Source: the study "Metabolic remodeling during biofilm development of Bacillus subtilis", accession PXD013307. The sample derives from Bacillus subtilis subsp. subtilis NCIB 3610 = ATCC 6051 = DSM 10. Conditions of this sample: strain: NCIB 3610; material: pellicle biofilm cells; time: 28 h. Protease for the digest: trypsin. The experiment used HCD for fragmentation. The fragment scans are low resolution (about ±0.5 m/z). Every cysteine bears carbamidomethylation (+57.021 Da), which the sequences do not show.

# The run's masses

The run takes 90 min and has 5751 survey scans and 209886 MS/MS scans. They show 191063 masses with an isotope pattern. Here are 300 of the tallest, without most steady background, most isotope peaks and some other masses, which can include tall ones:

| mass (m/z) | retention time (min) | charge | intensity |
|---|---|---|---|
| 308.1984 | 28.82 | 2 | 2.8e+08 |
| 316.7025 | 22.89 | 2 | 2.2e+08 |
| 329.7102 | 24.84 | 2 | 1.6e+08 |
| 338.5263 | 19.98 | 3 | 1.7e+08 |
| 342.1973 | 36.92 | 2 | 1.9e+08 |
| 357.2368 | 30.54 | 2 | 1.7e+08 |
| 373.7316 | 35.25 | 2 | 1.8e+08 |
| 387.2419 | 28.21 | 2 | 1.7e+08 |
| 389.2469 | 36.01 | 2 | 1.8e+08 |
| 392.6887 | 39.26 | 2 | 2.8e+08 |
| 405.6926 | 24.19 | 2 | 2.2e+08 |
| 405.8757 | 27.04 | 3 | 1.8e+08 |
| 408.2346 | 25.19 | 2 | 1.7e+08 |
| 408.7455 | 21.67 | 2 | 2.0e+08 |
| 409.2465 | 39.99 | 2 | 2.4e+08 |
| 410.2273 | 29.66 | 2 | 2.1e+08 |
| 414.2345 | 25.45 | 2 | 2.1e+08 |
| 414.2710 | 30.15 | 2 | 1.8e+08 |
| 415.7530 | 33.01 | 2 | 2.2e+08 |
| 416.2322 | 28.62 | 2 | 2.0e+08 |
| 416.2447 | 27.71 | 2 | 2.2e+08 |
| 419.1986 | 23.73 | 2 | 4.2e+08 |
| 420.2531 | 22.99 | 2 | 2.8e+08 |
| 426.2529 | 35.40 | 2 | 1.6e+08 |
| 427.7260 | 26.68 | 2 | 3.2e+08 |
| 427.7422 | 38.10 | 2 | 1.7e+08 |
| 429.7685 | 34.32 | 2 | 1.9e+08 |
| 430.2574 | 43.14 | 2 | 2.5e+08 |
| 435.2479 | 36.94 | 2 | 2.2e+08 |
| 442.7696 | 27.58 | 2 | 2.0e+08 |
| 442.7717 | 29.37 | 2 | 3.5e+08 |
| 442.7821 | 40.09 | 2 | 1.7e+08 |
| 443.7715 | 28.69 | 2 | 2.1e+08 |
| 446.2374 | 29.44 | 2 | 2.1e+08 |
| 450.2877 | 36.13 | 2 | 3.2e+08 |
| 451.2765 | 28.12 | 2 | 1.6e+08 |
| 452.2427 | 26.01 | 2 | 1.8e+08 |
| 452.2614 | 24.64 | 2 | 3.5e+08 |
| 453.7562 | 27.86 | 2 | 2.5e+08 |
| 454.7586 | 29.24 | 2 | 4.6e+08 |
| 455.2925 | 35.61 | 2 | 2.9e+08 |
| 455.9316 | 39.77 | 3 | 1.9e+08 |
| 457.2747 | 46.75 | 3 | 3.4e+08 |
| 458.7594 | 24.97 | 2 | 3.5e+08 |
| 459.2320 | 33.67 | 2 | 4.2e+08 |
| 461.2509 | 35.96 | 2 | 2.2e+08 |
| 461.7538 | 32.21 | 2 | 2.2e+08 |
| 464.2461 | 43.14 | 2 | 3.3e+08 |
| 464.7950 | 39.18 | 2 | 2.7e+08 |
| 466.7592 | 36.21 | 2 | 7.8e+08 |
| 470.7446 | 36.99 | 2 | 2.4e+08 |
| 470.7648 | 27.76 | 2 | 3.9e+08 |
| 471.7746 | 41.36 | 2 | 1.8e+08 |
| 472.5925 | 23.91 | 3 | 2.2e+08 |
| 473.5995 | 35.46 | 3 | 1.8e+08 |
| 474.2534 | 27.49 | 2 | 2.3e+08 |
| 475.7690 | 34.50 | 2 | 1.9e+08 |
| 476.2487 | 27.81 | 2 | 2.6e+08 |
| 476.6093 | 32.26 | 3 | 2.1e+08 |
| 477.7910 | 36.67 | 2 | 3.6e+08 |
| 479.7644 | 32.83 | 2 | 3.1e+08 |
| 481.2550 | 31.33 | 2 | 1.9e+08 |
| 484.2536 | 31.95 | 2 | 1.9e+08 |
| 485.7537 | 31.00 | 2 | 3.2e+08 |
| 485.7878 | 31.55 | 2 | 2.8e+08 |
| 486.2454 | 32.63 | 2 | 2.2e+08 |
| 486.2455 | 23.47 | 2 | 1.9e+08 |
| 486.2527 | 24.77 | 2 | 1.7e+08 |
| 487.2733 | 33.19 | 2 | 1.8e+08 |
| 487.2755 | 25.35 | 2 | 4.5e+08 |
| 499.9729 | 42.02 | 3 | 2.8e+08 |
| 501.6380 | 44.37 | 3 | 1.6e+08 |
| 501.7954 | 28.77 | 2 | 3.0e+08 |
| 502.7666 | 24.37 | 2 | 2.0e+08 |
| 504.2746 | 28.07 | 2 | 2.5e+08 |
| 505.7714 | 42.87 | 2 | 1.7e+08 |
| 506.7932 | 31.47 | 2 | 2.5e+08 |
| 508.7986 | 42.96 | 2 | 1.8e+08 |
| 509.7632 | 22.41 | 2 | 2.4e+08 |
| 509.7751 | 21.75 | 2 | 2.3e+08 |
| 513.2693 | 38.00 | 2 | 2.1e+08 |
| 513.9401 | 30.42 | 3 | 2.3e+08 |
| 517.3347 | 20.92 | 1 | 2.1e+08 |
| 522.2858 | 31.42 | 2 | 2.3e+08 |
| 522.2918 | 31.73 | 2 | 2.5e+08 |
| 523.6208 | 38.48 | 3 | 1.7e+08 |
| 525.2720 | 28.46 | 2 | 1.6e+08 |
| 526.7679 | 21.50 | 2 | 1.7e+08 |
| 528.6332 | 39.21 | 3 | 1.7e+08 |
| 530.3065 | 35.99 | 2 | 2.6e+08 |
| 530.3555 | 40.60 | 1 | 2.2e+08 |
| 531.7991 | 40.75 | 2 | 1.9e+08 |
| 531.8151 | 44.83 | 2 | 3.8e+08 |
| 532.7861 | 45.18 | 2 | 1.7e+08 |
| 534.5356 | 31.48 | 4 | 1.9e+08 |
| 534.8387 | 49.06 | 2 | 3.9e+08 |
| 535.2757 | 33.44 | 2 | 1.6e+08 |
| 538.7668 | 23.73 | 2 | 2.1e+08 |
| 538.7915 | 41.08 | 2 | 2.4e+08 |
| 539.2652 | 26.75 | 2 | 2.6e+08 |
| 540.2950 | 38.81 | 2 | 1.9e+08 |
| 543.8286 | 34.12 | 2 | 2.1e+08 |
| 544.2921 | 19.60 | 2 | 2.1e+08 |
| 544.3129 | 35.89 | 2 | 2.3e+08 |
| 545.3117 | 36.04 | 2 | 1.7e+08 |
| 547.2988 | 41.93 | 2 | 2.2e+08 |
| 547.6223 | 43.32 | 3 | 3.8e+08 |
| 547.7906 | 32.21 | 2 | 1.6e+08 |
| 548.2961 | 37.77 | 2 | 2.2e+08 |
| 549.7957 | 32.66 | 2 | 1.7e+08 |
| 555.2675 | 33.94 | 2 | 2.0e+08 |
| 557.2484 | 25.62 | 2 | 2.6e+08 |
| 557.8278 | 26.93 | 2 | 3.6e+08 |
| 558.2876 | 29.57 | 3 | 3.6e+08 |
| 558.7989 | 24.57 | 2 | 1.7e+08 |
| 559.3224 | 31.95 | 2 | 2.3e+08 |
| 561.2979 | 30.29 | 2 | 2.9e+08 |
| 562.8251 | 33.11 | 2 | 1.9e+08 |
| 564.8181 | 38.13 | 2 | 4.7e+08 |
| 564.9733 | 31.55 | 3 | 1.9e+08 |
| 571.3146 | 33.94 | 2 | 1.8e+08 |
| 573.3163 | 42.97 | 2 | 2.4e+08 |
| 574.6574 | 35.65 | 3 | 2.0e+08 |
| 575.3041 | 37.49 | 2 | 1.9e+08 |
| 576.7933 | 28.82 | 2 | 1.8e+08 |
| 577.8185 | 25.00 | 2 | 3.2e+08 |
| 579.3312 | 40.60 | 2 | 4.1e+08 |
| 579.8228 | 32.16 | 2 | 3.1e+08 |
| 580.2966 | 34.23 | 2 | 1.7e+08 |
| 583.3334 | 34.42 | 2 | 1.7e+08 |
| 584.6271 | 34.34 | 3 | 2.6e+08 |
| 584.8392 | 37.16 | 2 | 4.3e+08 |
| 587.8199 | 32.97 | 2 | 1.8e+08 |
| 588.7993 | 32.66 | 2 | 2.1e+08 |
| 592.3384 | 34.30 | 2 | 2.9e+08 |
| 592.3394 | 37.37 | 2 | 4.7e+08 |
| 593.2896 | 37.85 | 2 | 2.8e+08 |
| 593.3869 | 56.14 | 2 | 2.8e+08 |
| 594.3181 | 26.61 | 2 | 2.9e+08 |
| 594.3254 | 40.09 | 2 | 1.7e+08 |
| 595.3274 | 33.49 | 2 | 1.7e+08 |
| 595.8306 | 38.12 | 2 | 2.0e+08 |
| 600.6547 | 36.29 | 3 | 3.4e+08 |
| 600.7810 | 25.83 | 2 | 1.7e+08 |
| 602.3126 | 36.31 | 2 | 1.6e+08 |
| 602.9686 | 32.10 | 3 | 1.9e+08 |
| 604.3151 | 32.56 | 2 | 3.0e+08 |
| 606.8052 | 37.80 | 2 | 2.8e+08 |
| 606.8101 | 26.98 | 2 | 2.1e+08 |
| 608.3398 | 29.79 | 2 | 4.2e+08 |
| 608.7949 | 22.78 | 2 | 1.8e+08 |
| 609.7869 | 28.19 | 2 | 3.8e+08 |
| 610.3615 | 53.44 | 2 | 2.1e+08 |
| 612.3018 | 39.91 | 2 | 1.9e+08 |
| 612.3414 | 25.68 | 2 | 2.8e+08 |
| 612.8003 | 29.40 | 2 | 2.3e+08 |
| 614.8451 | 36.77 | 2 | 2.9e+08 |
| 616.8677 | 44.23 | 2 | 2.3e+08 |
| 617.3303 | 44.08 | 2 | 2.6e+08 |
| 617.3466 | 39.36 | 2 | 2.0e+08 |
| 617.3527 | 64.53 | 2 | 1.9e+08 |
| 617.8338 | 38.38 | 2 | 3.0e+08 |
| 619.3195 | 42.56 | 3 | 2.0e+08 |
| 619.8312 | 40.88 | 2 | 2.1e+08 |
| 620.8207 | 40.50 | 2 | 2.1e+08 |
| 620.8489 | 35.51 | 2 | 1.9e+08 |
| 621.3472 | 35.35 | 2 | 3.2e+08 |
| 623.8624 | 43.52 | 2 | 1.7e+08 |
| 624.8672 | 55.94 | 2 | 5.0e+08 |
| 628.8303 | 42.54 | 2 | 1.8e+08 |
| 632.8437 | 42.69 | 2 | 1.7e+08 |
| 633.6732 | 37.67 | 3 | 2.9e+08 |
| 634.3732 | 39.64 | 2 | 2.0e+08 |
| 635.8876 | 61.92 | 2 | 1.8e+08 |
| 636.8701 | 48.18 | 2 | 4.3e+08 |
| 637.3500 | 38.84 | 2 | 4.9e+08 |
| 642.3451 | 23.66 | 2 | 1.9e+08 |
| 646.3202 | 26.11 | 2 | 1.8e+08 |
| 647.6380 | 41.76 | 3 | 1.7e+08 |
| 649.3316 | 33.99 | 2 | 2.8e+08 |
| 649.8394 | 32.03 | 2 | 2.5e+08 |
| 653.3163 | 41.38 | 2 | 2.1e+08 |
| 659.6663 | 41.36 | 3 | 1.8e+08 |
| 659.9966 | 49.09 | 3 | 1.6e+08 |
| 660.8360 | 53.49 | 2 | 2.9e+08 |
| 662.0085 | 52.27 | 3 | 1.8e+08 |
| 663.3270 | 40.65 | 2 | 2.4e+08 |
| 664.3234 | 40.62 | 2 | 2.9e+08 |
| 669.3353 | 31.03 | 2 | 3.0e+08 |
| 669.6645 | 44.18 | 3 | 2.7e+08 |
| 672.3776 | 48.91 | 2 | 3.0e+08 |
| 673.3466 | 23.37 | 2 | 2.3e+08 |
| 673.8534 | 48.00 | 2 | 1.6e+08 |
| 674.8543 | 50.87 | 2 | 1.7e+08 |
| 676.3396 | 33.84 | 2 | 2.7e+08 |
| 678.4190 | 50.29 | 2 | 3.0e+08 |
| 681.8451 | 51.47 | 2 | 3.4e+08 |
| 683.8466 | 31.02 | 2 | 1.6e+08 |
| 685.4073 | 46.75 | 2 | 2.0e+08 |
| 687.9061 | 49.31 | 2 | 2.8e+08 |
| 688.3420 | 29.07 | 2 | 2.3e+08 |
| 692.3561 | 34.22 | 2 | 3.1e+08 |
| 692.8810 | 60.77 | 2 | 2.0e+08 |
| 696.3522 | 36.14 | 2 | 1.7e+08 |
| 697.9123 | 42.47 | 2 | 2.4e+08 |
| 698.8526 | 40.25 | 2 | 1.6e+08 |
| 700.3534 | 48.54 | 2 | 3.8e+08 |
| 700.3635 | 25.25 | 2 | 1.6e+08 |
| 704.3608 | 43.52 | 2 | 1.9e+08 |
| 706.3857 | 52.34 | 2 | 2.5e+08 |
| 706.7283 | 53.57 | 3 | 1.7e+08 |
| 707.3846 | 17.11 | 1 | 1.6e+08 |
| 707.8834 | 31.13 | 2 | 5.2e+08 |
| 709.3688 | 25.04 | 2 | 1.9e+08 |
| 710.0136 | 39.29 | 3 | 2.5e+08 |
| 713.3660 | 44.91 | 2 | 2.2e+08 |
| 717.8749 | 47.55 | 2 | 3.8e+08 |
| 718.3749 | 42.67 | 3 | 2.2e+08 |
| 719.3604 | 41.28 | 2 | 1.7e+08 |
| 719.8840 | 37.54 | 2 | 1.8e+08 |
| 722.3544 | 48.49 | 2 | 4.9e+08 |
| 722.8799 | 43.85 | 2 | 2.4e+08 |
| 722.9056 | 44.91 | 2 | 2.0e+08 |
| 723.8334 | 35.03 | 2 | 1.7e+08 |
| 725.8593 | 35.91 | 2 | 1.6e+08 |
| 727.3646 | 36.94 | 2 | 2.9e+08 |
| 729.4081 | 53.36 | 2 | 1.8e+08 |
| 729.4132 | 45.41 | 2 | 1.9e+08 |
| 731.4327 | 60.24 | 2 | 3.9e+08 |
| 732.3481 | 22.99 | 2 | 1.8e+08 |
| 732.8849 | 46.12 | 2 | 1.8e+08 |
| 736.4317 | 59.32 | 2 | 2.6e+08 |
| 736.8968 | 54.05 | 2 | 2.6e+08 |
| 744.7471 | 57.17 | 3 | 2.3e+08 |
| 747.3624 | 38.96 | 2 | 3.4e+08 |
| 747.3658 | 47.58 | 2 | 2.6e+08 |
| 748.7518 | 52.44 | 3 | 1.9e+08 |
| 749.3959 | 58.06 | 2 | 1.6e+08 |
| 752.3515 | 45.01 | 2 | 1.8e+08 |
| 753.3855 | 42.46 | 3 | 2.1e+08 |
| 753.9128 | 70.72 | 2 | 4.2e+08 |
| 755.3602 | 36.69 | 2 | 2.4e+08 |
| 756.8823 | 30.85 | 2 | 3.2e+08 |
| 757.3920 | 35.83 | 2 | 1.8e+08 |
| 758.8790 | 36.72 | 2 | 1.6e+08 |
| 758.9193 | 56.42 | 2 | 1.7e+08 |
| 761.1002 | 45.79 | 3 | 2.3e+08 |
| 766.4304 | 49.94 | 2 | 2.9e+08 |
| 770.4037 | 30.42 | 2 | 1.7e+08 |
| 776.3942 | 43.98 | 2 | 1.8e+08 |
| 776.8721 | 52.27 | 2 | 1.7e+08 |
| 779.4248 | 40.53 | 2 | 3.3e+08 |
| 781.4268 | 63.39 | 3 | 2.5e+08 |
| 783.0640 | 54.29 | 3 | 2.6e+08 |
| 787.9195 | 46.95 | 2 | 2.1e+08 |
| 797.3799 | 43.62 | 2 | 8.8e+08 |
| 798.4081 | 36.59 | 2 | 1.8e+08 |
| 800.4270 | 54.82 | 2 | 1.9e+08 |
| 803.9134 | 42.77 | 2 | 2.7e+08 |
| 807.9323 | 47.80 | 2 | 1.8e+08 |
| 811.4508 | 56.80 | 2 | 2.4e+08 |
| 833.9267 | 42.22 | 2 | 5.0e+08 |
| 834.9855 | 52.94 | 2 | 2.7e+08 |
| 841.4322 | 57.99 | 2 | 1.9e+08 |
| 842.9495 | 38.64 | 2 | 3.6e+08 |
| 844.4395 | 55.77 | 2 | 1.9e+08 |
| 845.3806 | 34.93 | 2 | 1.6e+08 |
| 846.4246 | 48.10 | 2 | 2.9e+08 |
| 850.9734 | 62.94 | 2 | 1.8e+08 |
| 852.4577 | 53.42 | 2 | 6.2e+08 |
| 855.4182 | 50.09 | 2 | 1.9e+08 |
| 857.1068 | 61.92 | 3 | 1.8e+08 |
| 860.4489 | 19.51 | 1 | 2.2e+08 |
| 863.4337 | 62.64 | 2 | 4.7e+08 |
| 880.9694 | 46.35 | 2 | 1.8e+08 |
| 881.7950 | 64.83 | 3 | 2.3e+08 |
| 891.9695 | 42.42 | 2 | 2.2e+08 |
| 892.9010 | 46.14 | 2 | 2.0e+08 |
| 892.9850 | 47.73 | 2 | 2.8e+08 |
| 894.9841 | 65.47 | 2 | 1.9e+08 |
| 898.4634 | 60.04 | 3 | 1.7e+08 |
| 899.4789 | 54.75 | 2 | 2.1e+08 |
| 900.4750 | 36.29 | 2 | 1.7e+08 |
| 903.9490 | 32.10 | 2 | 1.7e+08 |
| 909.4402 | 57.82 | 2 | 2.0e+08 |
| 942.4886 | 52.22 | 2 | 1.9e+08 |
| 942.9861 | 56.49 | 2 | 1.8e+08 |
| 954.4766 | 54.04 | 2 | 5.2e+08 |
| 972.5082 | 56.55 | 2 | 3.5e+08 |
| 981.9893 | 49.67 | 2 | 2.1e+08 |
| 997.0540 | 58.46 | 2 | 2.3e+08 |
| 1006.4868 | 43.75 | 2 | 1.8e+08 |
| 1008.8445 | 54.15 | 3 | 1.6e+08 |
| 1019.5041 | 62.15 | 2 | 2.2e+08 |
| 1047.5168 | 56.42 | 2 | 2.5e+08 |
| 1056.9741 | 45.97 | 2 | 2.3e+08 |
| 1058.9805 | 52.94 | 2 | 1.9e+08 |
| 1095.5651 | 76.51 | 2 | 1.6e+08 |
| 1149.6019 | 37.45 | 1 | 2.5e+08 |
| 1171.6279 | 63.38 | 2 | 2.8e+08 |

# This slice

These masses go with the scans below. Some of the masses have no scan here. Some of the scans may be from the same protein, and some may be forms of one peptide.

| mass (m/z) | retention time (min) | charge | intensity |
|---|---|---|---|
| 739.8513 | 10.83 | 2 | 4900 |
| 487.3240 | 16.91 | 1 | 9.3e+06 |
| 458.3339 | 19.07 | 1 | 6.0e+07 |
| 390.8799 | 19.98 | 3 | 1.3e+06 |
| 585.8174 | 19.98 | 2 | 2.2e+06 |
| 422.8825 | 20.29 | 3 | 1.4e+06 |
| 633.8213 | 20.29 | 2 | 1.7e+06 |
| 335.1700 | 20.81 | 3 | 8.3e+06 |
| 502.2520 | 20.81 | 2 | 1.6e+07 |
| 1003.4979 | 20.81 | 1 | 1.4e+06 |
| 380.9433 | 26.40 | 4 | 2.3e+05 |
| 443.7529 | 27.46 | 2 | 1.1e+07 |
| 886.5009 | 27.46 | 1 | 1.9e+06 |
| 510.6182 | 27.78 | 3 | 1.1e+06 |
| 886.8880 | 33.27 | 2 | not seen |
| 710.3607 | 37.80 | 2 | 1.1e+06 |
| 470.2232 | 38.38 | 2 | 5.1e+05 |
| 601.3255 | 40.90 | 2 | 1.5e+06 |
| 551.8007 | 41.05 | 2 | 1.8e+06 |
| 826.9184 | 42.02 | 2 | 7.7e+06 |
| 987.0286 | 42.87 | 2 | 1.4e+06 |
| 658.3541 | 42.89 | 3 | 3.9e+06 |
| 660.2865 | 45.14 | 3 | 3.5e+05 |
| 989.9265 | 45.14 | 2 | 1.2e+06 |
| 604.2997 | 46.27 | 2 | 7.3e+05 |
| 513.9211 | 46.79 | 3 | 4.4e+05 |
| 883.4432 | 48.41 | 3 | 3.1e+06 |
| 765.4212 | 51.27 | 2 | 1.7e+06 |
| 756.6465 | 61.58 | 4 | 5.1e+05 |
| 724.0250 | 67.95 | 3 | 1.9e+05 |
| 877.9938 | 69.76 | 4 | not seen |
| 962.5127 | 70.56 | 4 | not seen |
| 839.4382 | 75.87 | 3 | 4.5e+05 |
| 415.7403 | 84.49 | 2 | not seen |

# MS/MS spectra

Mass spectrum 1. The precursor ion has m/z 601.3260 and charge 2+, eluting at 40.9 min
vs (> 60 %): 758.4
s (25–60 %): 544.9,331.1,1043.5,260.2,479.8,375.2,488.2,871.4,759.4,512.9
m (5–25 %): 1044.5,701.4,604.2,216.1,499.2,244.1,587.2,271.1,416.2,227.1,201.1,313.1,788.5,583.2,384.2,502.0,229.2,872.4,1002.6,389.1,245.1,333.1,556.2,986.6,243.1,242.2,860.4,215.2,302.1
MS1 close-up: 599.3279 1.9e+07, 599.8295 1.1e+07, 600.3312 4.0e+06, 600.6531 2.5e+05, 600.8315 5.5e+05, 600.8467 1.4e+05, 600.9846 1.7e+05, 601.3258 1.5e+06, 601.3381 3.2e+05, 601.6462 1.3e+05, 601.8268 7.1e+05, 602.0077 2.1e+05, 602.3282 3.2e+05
Ion assignments: 216.1 (b3), 242.2 (y2-H2O), 243.1 (y2-NH3), 260.2 (y2), 313.1 (b4-H2O), 331.1 (b4), 375.2 (y3), 416.2 (a5), 488.2 (y4), 587.2 (y5 or a7), 701.4 (y6), 758.4 (y7), 759.4 (y7 isotope), 871.4 (y8), 872.4 (y8 isotope), 986.6 (y9), 1043.5 (y10), 1044.5 (y10 isotope)
Leading candidate: SAGDIGNVIDLK (99%)

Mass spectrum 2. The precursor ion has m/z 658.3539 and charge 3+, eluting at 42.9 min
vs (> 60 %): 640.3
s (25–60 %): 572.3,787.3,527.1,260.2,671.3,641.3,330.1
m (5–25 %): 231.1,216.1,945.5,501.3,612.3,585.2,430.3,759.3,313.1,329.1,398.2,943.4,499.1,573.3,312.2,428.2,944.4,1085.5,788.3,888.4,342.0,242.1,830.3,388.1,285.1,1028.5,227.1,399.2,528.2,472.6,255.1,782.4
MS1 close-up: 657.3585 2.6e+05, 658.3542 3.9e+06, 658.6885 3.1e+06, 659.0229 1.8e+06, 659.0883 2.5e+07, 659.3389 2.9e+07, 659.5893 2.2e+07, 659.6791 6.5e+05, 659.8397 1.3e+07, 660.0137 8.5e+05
Ion assignments: 242.1 (y2-H2O), 255.1 (b2-NH3 or b5-H2O++), 260.2 (y2), 430.3 (y4), 501.3 (y5), 527.1 (b5), 528.2 (b5 isotope), 572.3 (y6), 573.3 (y6 isotope), 612.3 (a6), 640.3 (b6), 641.3 (b6 isotope), 671.3 (y7), 759.3 (y15++ or a7), 782.4 (y8-NH3), 787.3 (b7), 788.3 (b7 isotope), 888.4 (b8), 945.5 (b9), 1028.5 (y10), 1085.5 (y11)
Leading candidate: DRPSAIFTGNDQVAAGIIK (99%)

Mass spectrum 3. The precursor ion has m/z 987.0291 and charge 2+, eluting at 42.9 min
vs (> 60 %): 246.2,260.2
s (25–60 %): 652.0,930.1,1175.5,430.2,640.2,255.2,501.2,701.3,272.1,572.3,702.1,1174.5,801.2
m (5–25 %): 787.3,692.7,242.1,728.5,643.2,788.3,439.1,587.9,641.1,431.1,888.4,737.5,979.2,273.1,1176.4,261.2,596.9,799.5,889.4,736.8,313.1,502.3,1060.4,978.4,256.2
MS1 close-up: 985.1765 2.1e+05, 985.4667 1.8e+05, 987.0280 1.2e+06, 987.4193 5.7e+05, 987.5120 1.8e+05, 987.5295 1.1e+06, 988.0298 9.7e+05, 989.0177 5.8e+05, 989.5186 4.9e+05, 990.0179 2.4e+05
The same neutral mass as scan 2, at another charge and at about the same time. Shared peaks include scan 2's b6, b7, b8, y2, y4, y5 and y6.
Ion assignments: 242.1 (y2-H2O), 260.2 (y2), 272.1 (b2), 430.2 (y4), 439.1 (b4-NH3), 501.2 (y5), 502.3 (y5 isotope), 572.3 (y6), 587.9 (b11++), 640.2 (b6), 641.1 (b6 isotope), 652.0 (b12++), 701.3 (b13++), 736.8 (b14++), 787.3 (b7), 799.5 (y8), 888.4 (b8), 1174.5 (b11)
Leading candidate: DRPSAIFTGNDQVAAGIIK (99%)

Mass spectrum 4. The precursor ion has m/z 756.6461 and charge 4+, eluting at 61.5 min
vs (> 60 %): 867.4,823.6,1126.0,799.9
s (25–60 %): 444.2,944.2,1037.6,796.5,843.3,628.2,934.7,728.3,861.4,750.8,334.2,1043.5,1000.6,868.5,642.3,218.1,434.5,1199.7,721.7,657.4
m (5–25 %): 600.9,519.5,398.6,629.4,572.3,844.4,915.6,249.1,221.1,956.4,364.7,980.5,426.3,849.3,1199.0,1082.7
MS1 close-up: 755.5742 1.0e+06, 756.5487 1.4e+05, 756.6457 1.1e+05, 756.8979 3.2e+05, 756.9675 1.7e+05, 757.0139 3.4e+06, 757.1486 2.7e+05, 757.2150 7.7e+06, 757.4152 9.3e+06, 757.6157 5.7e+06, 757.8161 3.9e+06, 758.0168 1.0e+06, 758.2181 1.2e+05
Ion assignments: no assignments
Leading candidate: unassigned

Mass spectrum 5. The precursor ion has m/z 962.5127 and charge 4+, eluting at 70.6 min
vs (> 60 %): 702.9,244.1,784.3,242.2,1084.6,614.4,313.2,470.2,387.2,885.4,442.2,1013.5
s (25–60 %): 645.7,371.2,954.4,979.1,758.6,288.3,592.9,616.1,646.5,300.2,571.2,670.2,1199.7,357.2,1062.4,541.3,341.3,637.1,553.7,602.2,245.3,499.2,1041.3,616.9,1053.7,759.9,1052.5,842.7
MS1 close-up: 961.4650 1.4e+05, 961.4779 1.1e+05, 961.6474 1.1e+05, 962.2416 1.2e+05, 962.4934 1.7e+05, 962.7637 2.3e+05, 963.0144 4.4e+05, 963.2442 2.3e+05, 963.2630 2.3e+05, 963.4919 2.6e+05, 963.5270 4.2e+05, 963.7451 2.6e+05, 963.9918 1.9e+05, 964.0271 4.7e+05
Ion assignments: no assignments
Leading candidate: no reliable match

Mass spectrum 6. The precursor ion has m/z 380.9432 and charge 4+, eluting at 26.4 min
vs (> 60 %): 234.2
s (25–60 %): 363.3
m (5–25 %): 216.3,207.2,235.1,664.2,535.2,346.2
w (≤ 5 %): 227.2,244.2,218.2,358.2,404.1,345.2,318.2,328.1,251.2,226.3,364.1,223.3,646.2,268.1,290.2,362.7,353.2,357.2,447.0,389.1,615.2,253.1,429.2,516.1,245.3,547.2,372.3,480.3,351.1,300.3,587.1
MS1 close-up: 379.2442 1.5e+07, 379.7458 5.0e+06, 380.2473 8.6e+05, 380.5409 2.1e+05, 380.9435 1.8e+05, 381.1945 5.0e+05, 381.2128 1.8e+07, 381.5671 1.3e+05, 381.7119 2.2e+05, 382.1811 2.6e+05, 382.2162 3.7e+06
Ion assignments: 346.2 (a4)
Leading candidate: GQMGAGTVHHIAWR (60%)

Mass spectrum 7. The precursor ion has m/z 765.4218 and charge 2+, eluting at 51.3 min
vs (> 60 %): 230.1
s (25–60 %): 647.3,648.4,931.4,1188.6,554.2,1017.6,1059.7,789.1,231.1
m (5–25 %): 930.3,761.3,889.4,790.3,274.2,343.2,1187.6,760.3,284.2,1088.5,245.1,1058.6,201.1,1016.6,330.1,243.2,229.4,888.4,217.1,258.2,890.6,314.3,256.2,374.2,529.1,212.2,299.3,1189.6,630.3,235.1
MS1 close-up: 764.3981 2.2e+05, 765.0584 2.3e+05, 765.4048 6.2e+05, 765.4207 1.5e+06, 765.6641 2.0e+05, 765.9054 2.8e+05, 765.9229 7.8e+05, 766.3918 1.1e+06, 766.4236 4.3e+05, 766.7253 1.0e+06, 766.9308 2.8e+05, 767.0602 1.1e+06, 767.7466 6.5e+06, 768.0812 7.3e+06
Ion assignments: 212.2 (b2-H2O), 230.1 (b2), 256.2 (y2-H2O), 274.2 (y2), 343.2 (b3), 630.3 (y5-NH3), 647.3 (y5), 760.3 (y6), 930.3 (y8), 1058.6 (y9), 1187.6 (y10)
Leading candidate: TQIEQGLLPFEVR (99%)

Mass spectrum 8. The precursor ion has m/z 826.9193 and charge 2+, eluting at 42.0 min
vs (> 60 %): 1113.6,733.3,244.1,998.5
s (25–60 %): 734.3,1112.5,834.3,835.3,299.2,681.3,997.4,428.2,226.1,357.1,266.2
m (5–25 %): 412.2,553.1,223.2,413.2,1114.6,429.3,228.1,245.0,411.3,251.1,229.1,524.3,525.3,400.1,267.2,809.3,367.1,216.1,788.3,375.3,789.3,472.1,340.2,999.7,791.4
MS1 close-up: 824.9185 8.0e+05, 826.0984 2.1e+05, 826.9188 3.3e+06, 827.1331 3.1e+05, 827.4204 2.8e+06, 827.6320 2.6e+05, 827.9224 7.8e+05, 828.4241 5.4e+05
Ion assignments: 228.1 (y2-H2O), 299.2 (b3), 400.1 (a4), 411.3 (b4-NH3), 428.2 (b4), 524.3 (b5-NH3), 733.3 (y6), 791.4 (y13++ or a7), 834.3 (y7), 997.4 (y8), 1112.5 (y9), 1113.6 (b10-H2O), 1114.6 (b10-H2O isotope)
Leading candidate: AINELDYTPNYLAR (99%)

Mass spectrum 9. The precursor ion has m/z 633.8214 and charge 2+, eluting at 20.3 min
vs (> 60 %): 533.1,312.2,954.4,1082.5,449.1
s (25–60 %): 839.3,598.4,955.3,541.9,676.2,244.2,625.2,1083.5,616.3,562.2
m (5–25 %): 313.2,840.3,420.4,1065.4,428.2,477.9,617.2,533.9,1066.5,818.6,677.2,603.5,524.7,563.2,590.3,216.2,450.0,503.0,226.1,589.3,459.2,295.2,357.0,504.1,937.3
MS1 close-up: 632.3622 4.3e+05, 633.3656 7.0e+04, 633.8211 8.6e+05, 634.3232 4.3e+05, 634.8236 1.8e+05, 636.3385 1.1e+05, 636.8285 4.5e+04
Ion assignments: 295.2 (b3-H2O), 312.2 (y2), 420.4 (y6++), 428.2 (b4), 449.1 (y3), 450.0 (y3 isotope), 477.9 (y7++), 541.9 (y8++), 562.2 (y4), 563.2 (y4 isotope), 589.3 (y9-H2O++), 598.4 (y9++), 676.2 (y5), 677.2 (y5 isotope), 818.6 (b7), 839.3 (y6), 840.3 (y6 isotope), 954.4 (y7), 1065.4 (y8-NH3), 1066.5 (y8-NH3 isotope), 1082.5 (y8), 1083.5 (y8 isotope)
Leading candidate: ALQDYNLHHR (99%)

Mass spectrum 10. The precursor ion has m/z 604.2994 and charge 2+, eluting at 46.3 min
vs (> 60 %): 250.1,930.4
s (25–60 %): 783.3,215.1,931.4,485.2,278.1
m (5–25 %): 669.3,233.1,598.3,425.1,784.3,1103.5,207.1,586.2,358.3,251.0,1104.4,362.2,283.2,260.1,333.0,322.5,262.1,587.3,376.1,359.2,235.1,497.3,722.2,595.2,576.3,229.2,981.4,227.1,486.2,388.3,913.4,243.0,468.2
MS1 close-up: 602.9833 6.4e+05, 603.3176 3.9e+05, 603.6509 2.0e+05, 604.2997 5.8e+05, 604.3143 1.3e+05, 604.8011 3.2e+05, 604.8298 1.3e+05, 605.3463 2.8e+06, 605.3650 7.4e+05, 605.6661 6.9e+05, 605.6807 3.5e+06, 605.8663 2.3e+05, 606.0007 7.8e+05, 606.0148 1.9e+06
Ion assignments: 250.1 (a2), 260.1 (b2-H2O), 278.1 (b2), 425.1 (b3), 468.2 (y3-NH3), 485.2 (y3), 486.2 (y3 isotope), 595.2 (parent-H2O++), 598.3 (y4), 669.3 (y5), 783.3 (y6), 784.3 (y6 isotope), 913.4 (y7-NH3), 930.4 (y7), 931.4 (y7 isotope)
Leading candidate: NYFNAIYFR (99%)

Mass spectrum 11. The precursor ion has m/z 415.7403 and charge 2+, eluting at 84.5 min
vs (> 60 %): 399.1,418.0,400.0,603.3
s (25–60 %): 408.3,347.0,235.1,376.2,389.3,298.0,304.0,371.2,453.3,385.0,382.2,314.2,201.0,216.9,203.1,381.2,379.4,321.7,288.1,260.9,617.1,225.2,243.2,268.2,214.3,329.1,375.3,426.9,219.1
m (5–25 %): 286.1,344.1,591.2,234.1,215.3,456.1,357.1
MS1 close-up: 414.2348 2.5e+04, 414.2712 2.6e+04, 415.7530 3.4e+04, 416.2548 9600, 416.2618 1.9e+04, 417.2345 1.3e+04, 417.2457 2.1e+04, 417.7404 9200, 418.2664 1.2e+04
Ion assignments: no assignments
Leading candidate: no reliable match

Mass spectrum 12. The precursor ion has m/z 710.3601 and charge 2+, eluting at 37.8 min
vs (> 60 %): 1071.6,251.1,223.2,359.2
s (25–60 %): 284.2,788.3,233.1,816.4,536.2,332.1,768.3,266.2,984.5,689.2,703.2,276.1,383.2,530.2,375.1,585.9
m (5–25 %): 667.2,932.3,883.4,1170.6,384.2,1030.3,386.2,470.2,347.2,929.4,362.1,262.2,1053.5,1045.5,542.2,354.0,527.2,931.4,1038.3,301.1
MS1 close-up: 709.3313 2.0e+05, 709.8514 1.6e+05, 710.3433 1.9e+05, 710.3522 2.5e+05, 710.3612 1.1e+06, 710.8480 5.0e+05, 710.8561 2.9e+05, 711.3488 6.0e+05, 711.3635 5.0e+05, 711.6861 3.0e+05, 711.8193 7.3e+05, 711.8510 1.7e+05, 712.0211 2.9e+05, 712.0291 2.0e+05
Ion assignments: 262.2 (y2 or b3), 301.1 (b4-H2O), 359.2 (y3), 362.1 (a5), 470.2 (y4-NH3), 703.2 (y6), 816.4 (y7), 929.4 (y8), 1030.3 (y9)
Leading candidate: GFGGATLLSEQPDK (90%)

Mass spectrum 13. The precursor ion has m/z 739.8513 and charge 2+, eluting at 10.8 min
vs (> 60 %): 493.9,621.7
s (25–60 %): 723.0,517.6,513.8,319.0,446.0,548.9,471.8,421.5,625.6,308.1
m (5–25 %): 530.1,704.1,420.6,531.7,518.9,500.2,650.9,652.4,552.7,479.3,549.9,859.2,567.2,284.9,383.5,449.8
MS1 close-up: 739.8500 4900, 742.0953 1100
Ion assignments: no assignments
Leading candidate: none found

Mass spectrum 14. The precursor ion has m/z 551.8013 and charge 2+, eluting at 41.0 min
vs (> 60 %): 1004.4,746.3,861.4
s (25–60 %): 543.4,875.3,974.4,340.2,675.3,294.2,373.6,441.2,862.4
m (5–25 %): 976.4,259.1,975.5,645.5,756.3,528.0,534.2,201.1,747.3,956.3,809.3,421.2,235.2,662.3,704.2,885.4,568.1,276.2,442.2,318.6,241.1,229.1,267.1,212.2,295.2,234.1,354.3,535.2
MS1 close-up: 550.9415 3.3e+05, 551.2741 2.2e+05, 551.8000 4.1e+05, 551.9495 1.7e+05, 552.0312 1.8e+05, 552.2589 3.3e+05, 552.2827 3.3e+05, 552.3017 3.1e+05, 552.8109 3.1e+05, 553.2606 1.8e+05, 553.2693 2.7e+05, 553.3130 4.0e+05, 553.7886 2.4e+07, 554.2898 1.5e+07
Ion assignments: 276.2 (y2-H2O), 294.2 (y2), 340.2 (b3-NH3), 373.6 (y6++), 441.2 (y3), 662.3 (b6), 746.3 (y6), 747.3 (y6 isotope), 809.3 (b7), 861.4 (y7), 862.4 (y7 isotope), 974.4 (y8), 975.5 (y8 isotope)
Leading candidate: KIDTGFFFK (99%)

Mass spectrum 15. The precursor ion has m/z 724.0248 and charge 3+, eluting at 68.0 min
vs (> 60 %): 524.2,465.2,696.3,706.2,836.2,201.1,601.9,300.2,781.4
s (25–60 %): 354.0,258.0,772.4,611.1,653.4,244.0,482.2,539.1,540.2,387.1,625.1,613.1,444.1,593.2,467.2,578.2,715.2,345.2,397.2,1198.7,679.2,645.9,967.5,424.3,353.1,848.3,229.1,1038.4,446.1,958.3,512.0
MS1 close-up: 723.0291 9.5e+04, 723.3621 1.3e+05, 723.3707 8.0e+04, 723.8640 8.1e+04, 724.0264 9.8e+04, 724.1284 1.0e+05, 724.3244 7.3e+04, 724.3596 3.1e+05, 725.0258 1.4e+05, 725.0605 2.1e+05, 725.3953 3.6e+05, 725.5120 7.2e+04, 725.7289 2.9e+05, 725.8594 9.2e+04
Ion assignments: 201.1 (b2), 387.1 (b4), 539.1 (y4), 653.4 (y5), 706.2 (y6-H2O), 781.4 (y7), 836.2 (y14++), 967.5 (y8), 1038.4 (y9), 1198.7 (y10)
Leading candidate: SLEGILDMLCAWGANHINR (99%)

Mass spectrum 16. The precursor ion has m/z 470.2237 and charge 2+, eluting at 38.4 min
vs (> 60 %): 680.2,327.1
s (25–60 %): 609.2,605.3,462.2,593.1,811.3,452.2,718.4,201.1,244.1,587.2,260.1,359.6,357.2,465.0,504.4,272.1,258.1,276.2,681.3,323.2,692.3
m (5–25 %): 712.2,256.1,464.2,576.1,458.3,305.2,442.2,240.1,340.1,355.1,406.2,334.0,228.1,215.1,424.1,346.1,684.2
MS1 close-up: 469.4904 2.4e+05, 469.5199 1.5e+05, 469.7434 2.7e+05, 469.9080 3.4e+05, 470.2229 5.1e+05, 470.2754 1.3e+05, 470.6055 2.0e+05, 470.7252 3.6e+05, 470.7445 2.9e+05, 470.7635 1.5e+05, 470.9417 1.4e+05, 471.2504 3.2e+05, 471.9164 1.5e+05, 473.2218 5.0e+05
Ion assignments: 258.1 (y2-H2O), 260.1 (b3), 276.2 (y2), 305.2 (y4++), 406.2 (y6++), 462.2 (y3), 609.2 (y4), 680.2 (y5), 681.3 (y5 isotope), 811.3 (y6)
Leading candidate: GAMAFWEK (99%)

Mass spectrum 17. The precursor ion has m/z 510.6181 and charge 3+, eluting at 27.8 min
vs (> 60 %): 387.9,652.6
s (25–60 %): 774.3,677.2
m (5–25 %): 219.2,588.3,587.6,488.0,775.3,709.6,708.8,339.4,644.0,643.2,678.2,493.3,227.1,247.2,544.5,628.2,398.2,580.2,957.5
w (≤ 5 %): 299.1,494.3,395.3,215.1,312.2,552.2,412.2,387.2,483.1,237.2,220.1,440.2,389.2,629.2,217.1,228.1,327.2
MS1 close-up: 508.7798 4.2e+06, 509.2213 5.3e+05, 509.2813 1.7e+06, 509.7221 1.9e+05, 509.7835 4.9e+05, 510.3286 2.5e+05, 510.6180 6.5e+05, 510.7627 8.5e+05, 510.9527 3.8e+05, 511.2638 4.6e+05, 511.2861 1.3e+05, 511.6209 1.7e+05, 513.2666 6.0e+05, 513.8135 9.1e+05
Ion assignments: 227.1 (b2), 488.0 (y9++), 544.5 (y10++), 587.6 (y11++), 643.2 (b6), 652.6 (y12++), 708.8 (y13++), 957.5 (y9-NH3)
Leading candidate: IIESISGNASLNRR (98%)

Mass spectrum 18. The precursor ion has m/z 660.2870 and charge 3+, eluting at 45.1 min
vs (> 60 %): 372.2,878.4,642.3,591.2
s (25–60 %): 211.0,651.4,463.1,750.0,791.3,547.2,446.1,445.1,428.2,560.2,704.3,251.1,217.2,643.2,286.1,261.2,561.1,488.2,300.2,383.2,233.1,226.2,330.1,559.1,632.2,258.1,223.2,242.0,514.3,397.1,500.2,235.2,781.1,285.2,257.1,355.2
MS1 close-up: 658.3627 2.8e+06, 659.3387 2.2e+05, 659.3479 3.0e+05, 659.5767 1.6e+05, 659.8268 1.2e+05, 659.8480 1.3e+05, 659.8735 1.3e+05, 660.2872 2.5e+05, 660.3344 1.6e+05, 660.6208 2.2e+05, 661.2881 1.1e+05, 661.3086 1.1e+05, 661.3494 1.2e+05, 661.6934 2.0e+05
Ion assignments: 285.2 (y2-H2O), 445.1 (y3-H2O), 463.1 (y3), 591.2 (y4), 791.3 (y6), 878.4 (y7)
Leading candidate: IGFCFDTPYSEAQCQR (90%)

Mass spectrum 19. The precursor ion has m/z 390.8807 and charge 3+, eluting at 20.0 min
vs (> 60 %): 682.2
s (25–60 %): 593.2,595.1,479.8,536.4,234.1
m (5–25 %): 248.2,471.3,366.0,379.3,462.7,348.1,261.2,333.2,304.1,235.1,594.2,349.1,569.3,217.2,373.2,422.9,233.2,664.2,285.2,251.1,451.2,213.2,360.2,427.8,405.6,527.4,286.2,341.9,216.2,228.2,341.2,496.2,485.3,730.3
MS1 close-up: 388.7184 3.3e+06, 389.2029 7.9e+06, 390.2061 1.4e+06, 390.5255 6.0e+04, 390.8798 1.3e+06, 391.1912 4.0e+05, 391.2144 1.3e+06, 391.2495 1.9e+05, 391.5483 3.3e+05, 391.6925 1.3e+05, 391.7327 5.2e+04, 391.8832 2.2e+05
Ion assignments: 213.2 (b2), 216.2 (y2-H2O), 217.2 (y2-NH3), 234.1 (y2), 333.2 (y3), 366.0 (y6++), 422.9 (y7++), 479.8 (y8++), 496.2 (y4), 536.4 (y9++), 593.2 (y5), 594.2 (y5 isotope), 730.3 (y6)
Leading candidate: VLNNHPYVSK (99%)

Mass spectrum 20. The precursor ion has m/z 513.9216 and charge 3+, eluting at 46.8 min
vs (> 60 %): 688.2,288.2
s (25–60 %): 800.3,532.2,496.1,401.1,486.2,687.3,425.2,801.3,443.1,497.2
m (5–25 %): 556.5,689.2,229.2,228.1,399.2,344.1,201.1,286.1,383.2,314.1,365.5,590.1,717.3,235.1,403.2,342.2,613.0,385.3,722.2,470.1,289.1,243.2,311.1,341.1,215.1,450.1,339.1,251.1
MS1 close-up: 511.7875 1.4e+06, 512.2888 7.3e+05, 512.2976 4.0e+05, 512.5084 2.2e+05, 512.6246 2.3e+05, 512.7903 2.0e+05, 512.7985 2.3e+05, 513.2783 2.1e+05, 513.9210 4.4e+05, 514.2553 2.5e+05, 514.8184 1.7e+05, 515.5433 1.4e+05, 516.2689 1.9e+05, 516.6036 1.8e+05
Ion assignments: 288.2 (y2), 401.1 (y7++), 403.2 (y3), 443.1 (b5-H2O), 532.2 (y4), 688.2 (y6), 689.2 (y6 isotope)
Leading candidate: SGNTTFMIGVEDIR (90%)

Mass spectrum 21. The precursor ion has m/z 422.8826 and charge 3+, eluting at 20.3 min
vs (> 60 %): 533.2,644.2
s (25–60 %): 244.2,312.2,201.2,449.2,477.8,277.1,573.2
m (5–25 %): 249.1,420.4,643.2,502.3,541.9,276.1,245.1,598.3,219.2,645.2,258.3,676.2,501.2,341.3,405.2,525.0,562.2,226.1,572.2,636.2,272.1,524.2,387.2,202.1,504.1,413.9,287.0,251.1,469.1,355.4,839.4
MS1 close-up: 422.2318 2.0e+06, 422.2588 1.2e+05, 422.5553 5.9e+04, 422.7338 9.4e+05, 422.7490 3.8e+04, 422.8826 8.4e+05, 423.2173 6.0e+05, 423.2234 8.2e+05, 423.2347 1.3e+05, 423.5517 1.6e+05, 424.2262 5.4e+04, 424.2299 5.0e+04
Same neutral mass as scan 9, at another charge and at about the same time. The peaks in common include scan 9's y3, y4, y5, y6, y6++, y7++, y8++ and y9++.
Ion assignments: 312.2 (y2), 420.4 (y6++), 449.2 (y3), 477.8 (y7++), 541.9 (y8++), 562.2 (y4), 573.2 (b5-H2O), 598.3 (y9++), 676.2 (y5), 839.4 (y6)
Leading candidate: ALQDYNLHHR (99%)

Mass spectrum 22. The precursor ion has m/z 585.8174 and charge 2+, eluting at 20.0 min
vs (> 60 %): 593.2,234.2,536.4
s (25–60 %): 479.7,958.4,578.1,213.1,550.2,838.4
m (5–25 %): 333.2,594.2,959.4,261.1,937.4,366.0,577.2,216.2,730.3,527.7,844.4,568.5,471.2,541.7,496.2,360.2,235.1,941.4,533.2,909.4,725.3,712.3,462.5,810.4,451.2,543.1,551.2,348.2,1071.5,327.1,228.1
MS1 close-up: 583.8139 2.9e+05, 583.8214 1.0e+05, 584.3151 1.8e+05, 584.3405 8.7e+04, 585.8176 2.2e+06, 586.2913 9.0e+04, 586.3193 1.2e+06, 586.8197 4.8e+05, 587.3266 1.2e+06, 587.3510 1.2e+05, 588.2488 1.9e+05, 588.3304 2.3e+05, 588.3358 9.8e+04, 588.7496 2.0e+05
The same neutral mass as scan 19, at another charge and at about the same time. Recurring here: that scan's b2, y2, y3, y4, y5, y6, y8++ and y9++.
Ion assignments: 213.1 (b2), 234.2 (y2), 327.1 (b3), 333.2 (y3), 479.7 (y8++), 496.2 (y4), 536.4 (y9++), 578.1 (b5), 593.2 (y5), 594.2 (y5 isotope), 712.3 (y6-H2O), 730.3 (y6), 810.4 (a7), 838.4 (b7), 844.4 (y7), 909.4 (a8), 937.4 (b8), 941.4 (y8-NH3), 958.4 (y8), 959.4 (y8 isotope), 1071.5 (y9)
Leading candidate: VLNNHPYVSK (99%)

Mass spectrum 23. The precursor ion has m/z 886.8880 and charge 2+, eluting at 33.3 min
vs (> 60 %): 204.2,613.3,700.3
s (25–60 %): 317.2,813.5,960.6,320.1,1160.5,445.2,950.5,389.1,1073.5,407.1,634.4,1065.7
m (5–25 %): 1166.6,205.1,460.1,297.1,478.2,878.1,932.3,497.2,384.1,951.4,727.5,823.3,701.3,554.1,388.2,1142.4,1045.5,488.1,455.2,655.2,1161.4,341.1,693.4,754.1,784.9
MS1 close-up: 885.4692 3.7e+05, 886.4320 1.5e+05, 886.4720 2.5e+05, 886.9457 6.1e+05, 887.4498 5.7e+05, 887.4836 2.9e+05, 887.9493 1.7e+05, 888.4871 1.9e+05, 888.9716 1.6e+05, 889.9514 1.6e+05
Ion assignments: no assignments
Leading candidate: not identified

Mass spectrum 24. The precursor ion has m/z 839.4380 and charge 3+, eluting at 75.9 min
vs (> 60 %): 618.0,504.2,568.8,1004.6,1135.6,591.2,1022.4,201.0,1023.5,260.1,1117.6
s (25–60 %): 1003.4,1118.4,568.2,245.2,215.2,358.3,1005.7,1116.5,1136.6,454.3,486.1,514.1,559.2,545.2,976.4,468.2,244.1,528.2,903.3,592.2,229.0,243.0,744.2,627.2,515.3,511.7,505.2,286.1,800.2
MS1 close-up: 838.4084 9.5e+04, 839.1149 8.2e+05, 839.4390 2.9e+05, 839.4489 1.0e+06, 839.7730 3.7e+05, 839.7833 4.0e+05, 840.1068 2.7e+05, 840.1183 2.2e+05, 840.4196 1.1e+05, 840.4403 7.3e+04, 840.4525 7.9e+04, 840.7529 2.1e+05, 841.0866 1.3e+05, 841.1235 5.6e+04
Ion assignments: 201.0 (a2), 229.0 (b2), 260.1 (y2), 504.2 (y4), 505.2 (y4 isotope), 514.1 (b5), 591.2 (y5), 592.2 (y5 isotope), 627.2 (b6)
Leading candidate: EVDGIILGTLENEWDQISPFLK (90%)

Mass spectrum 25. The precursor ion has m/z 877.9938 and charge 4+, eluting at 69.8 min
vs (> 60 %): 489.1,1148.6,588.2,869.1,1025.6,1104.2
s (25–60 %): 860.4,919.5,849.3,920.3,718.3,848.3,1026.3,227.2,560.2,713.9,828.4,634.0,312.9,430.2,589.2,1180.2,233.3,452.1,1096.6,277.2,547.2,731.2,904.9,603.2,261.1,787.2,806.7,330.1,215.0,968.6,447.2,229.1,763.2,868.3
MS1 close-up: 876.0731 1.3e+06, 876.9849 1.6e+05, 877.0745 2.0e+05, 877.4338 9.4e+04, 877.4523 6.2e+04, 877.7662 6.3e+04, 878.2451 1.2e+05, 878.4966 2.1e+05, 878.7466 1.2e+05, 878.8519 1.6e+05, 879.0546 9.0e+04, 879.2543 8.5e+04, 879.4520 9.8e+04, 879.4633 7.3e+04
Ion assignments: 489.1 (y4), 588.2 (y5), 589.2 (y5 isotope), 713.9 (b13++), 848.3 (y7), 919.5 (y8), 968.6 (b18++), 1025.6 (b19++), 1148.6 (y11)
Leading candidate: MKKPELLVTPTSTADILPLIQAGATAFLVGEQR (90%)

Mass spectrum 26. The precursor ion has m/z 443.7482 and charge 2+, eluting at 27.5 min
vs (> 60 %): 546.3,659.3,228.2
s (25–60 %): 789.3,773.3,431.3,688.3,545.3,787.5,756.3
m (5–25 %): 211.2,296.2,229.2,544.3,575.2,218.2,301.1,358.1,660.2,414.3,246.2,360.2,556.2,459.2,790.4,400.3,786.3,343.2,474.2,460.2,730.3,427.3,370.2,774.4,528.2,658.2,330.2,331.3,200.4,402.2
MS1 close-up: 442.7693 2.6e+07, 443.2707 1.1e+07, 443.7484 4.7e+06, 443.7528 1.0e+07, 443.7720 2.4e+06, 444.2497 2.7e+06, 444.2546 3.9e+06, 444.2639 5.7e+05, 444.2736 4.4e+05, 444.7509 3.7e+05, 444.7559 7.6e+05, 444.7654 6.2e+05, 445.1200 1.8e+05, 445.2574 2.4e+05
Ion assignments: 218.2 (y2), 460.2 (y4), 528.2 (a5), 556.2 (b5), 575.2 (y5), 688.3 (y6), 789.3 (y7), 790.4 (y7 isotope)
Leading candidate: PTIDEIAK (90%)

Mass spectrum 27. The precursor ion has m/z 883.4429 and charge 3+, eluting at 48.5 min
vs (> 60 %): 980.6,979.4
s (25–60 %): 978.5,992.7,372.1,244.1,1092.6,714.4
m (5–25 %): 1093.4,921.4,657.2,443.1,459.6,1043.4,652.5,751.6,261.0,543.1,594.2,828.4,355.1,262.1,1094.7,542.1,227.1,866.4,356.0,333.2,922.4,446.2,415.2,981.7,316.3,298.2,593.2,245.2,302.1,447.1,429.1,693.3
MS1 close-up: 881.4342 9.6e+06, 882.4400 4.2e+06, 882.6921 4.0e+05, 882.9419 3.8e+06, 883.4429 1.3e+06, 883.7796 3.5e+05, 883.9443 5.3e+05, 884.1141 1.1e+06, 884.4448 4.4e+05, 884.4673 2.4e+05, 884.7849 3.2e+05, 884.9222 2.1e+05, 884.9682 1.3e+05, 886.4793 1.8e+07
Ion assignments: no assignments
Leading candidate: no reliable match

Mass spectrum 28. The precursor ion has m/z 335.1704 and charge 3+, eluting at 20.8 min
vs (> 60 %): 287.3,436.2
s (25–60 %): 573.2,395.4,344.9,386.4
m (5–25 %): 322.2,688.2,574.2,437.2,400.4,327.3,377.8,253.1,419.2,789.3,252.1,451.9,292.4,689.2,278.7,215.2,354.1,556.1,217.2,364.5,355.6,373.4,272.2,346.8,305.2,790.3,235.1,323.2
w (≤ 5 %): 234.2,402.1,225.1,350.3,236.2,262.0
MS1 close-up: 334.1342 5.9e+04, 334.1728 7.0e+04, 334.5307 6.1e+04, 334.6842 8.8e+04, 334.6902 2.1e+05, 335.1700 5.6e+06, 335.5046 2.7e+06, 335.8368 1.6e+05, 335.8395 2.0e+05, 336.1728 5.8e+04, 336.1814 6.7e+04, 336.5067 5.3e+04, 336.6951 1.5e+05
Ion assignments: 215.2 (b2), 287.3 (y4++), 322.2 (y2), 344.9 (y5++), 395.4 (y6++), 419.2 (y3-NH3), 436.2 (y3), 437.2 (y3 isotope), 451.9 (y7++), 573.2 (y4), 574.2 (y4 isotope), 688.2 (y5), 689.2 (y5 isotope), 789.3 (y6), 790.3 (y6 isotope)
Leading candidate: TLTDHNFR (99%)

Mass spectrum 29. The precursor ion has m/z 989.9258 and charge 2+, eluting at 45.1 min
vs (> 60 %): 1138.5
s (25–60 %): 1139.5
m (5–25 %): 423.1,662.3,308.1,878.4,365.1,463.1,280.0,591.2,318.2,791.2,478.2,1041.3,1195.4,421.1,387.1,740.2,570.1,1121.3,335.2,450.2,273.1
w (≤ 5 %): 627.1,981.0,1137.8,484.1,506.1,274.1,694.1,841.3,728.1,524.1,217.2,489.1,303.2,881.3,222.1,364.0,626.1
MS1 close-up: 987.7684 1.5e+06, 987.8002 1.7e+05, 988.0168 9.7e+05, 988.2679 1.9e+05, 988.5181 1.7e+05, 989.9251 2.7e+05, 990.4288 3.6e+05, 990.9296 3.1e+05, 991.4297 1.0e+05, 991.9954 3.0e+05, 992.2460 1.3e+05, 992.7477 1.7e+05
The same neutral mass as scan 18, in a different charge state and at about the same time. The peaks in common include scan 18's y3, y4, y6 and y7.
Ion assignments: 303.2 (y2), 318.2 (b3), 450.2 (a4), 463.1 (y3), 478.2 (b4), 591.2 (y4), 662.3 (y5), 740.2 (b6), 791.2 (y6), 841.3 (b7), 878.4 (y7), 981.0 (parent-H2O++), 1041.3 (y8), 1138.5 (y9), 1139.5 (y9 isotope)
Leading candidate: IGFCFDTPYSEAQCQR (99%)

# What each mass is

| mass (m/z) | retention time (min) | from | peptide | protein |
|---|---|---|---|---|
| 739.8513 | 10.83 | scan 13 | not assigned | - |
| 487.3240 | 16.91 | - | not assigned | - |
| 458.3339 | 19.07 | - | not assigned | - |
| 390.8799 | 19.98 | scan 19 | VLNNHPYVSK | ntdR |
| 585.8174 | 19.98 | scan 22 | VLNNHPYVSK | ntdR |
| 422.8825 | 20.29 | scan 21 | ALQDYNLHHR | ntdR |
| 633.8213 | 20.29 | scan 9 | ALQDYNLHHR | ntdR |
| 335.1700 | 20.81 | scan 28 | TLTDHNFR | darA |
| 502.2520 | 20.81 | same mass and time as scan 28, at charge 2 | TLTDHNFR | darA |
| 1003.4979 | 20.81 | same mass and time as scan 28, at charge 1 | TLTDHNFR | darA |
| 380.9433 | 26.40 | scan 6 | GQMGAGTVHHIAWR (uncertain) | mhqO, if the peptide is right |
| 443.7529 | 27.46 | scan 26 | PTIDEIAK | ntdR |
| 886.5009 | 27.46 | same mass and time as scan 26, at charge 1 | PTIDEIAK | ntdR |
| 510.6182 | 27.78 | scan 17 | IIESISGNASLNRR | ntdR |
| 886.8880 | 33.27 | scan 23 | not assigned | - |
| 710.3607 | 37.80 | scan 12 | GFGGATLLSEQPDK | mhqO |
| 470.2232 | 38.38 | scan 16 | GAMAFWEK | mhqO |
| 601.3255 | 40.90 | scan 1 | SAGDIGNVIDLK | mhqO |
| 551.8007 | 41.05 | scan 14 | KIDTGFFFK | trhP2 |
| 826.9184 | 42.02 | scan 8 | AINELDYTPNYLAR | ntdR |
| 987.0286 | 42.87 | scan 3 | DRPSAIFTGNDQVAAGIIK | ntdR |
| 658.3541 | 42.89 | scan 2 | DRPSAIFTGNDQVAAGIIK | ntdR |
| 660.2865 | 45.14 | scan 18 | IGFCFDTPYSEAQCQR | ntdR |
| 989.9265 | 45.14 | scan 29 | IGFCFDTPYSEAQCQR | ntdR |
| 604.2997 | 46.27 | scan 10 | NYFNAIYFR | mhqO |
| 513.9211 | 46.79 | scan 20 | SGNTTFMIGVEDIR | darA |
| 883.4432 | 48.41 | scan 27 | not assigned | - |
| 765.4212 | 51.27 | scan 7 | TQIEQGLLPFEVR | mhqO |
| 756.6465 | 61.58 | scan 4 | not assigned | - |
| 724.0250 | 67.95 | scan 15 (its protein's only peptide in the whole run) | SLEGILDMLCAWGANHINR | ytcD (rests on one peptide) |
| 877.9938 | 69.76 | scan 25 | MKKPELLVTPTSTADILPLIQAGATAFLVGEQR | trhP2 |
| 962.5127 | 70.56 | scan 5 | not assigned | - |
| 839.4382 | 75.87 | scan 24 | EVDGIILGTLENEWDQISPFLK | ntdR |
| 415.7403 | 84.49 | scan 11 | not assigned | - |

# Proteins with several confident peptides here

- Scans 1, 7, 10, 12 and 16: 5 peptides of Putative ring-cleaving dioxygenase MhqO (mhqO, P96693). These scans cover residues 89-96, 152-165, 190-201, 249-257 and 297-309 of its 312 residues. Scan 6 may belong here too.
- Scans 2, 3, 8, 9, 17, 18, 19, 21, 22, 24, 26 and 29: 8 peptides of NTD biosynthesis operon regulator NtdR (ntdR, O07567). These scans cover residues 2-9, 21-30, 39-52, 115-136, 178-193, 200-209, 235-253 and 302-315 of its 329 residues.
- Scans 14 and 25: 2 peptides of tRNA hydroxylation protein P2 (trhP2, O32035). These scans cover residues 1-33 and 297-305 of its 309 residues.
- Scans 20 and 28: 2 peptides of Cyclic di-AMP receptor A (darA, P37538). These scans cover residues 19-26 and 39-52 of its 109 residues.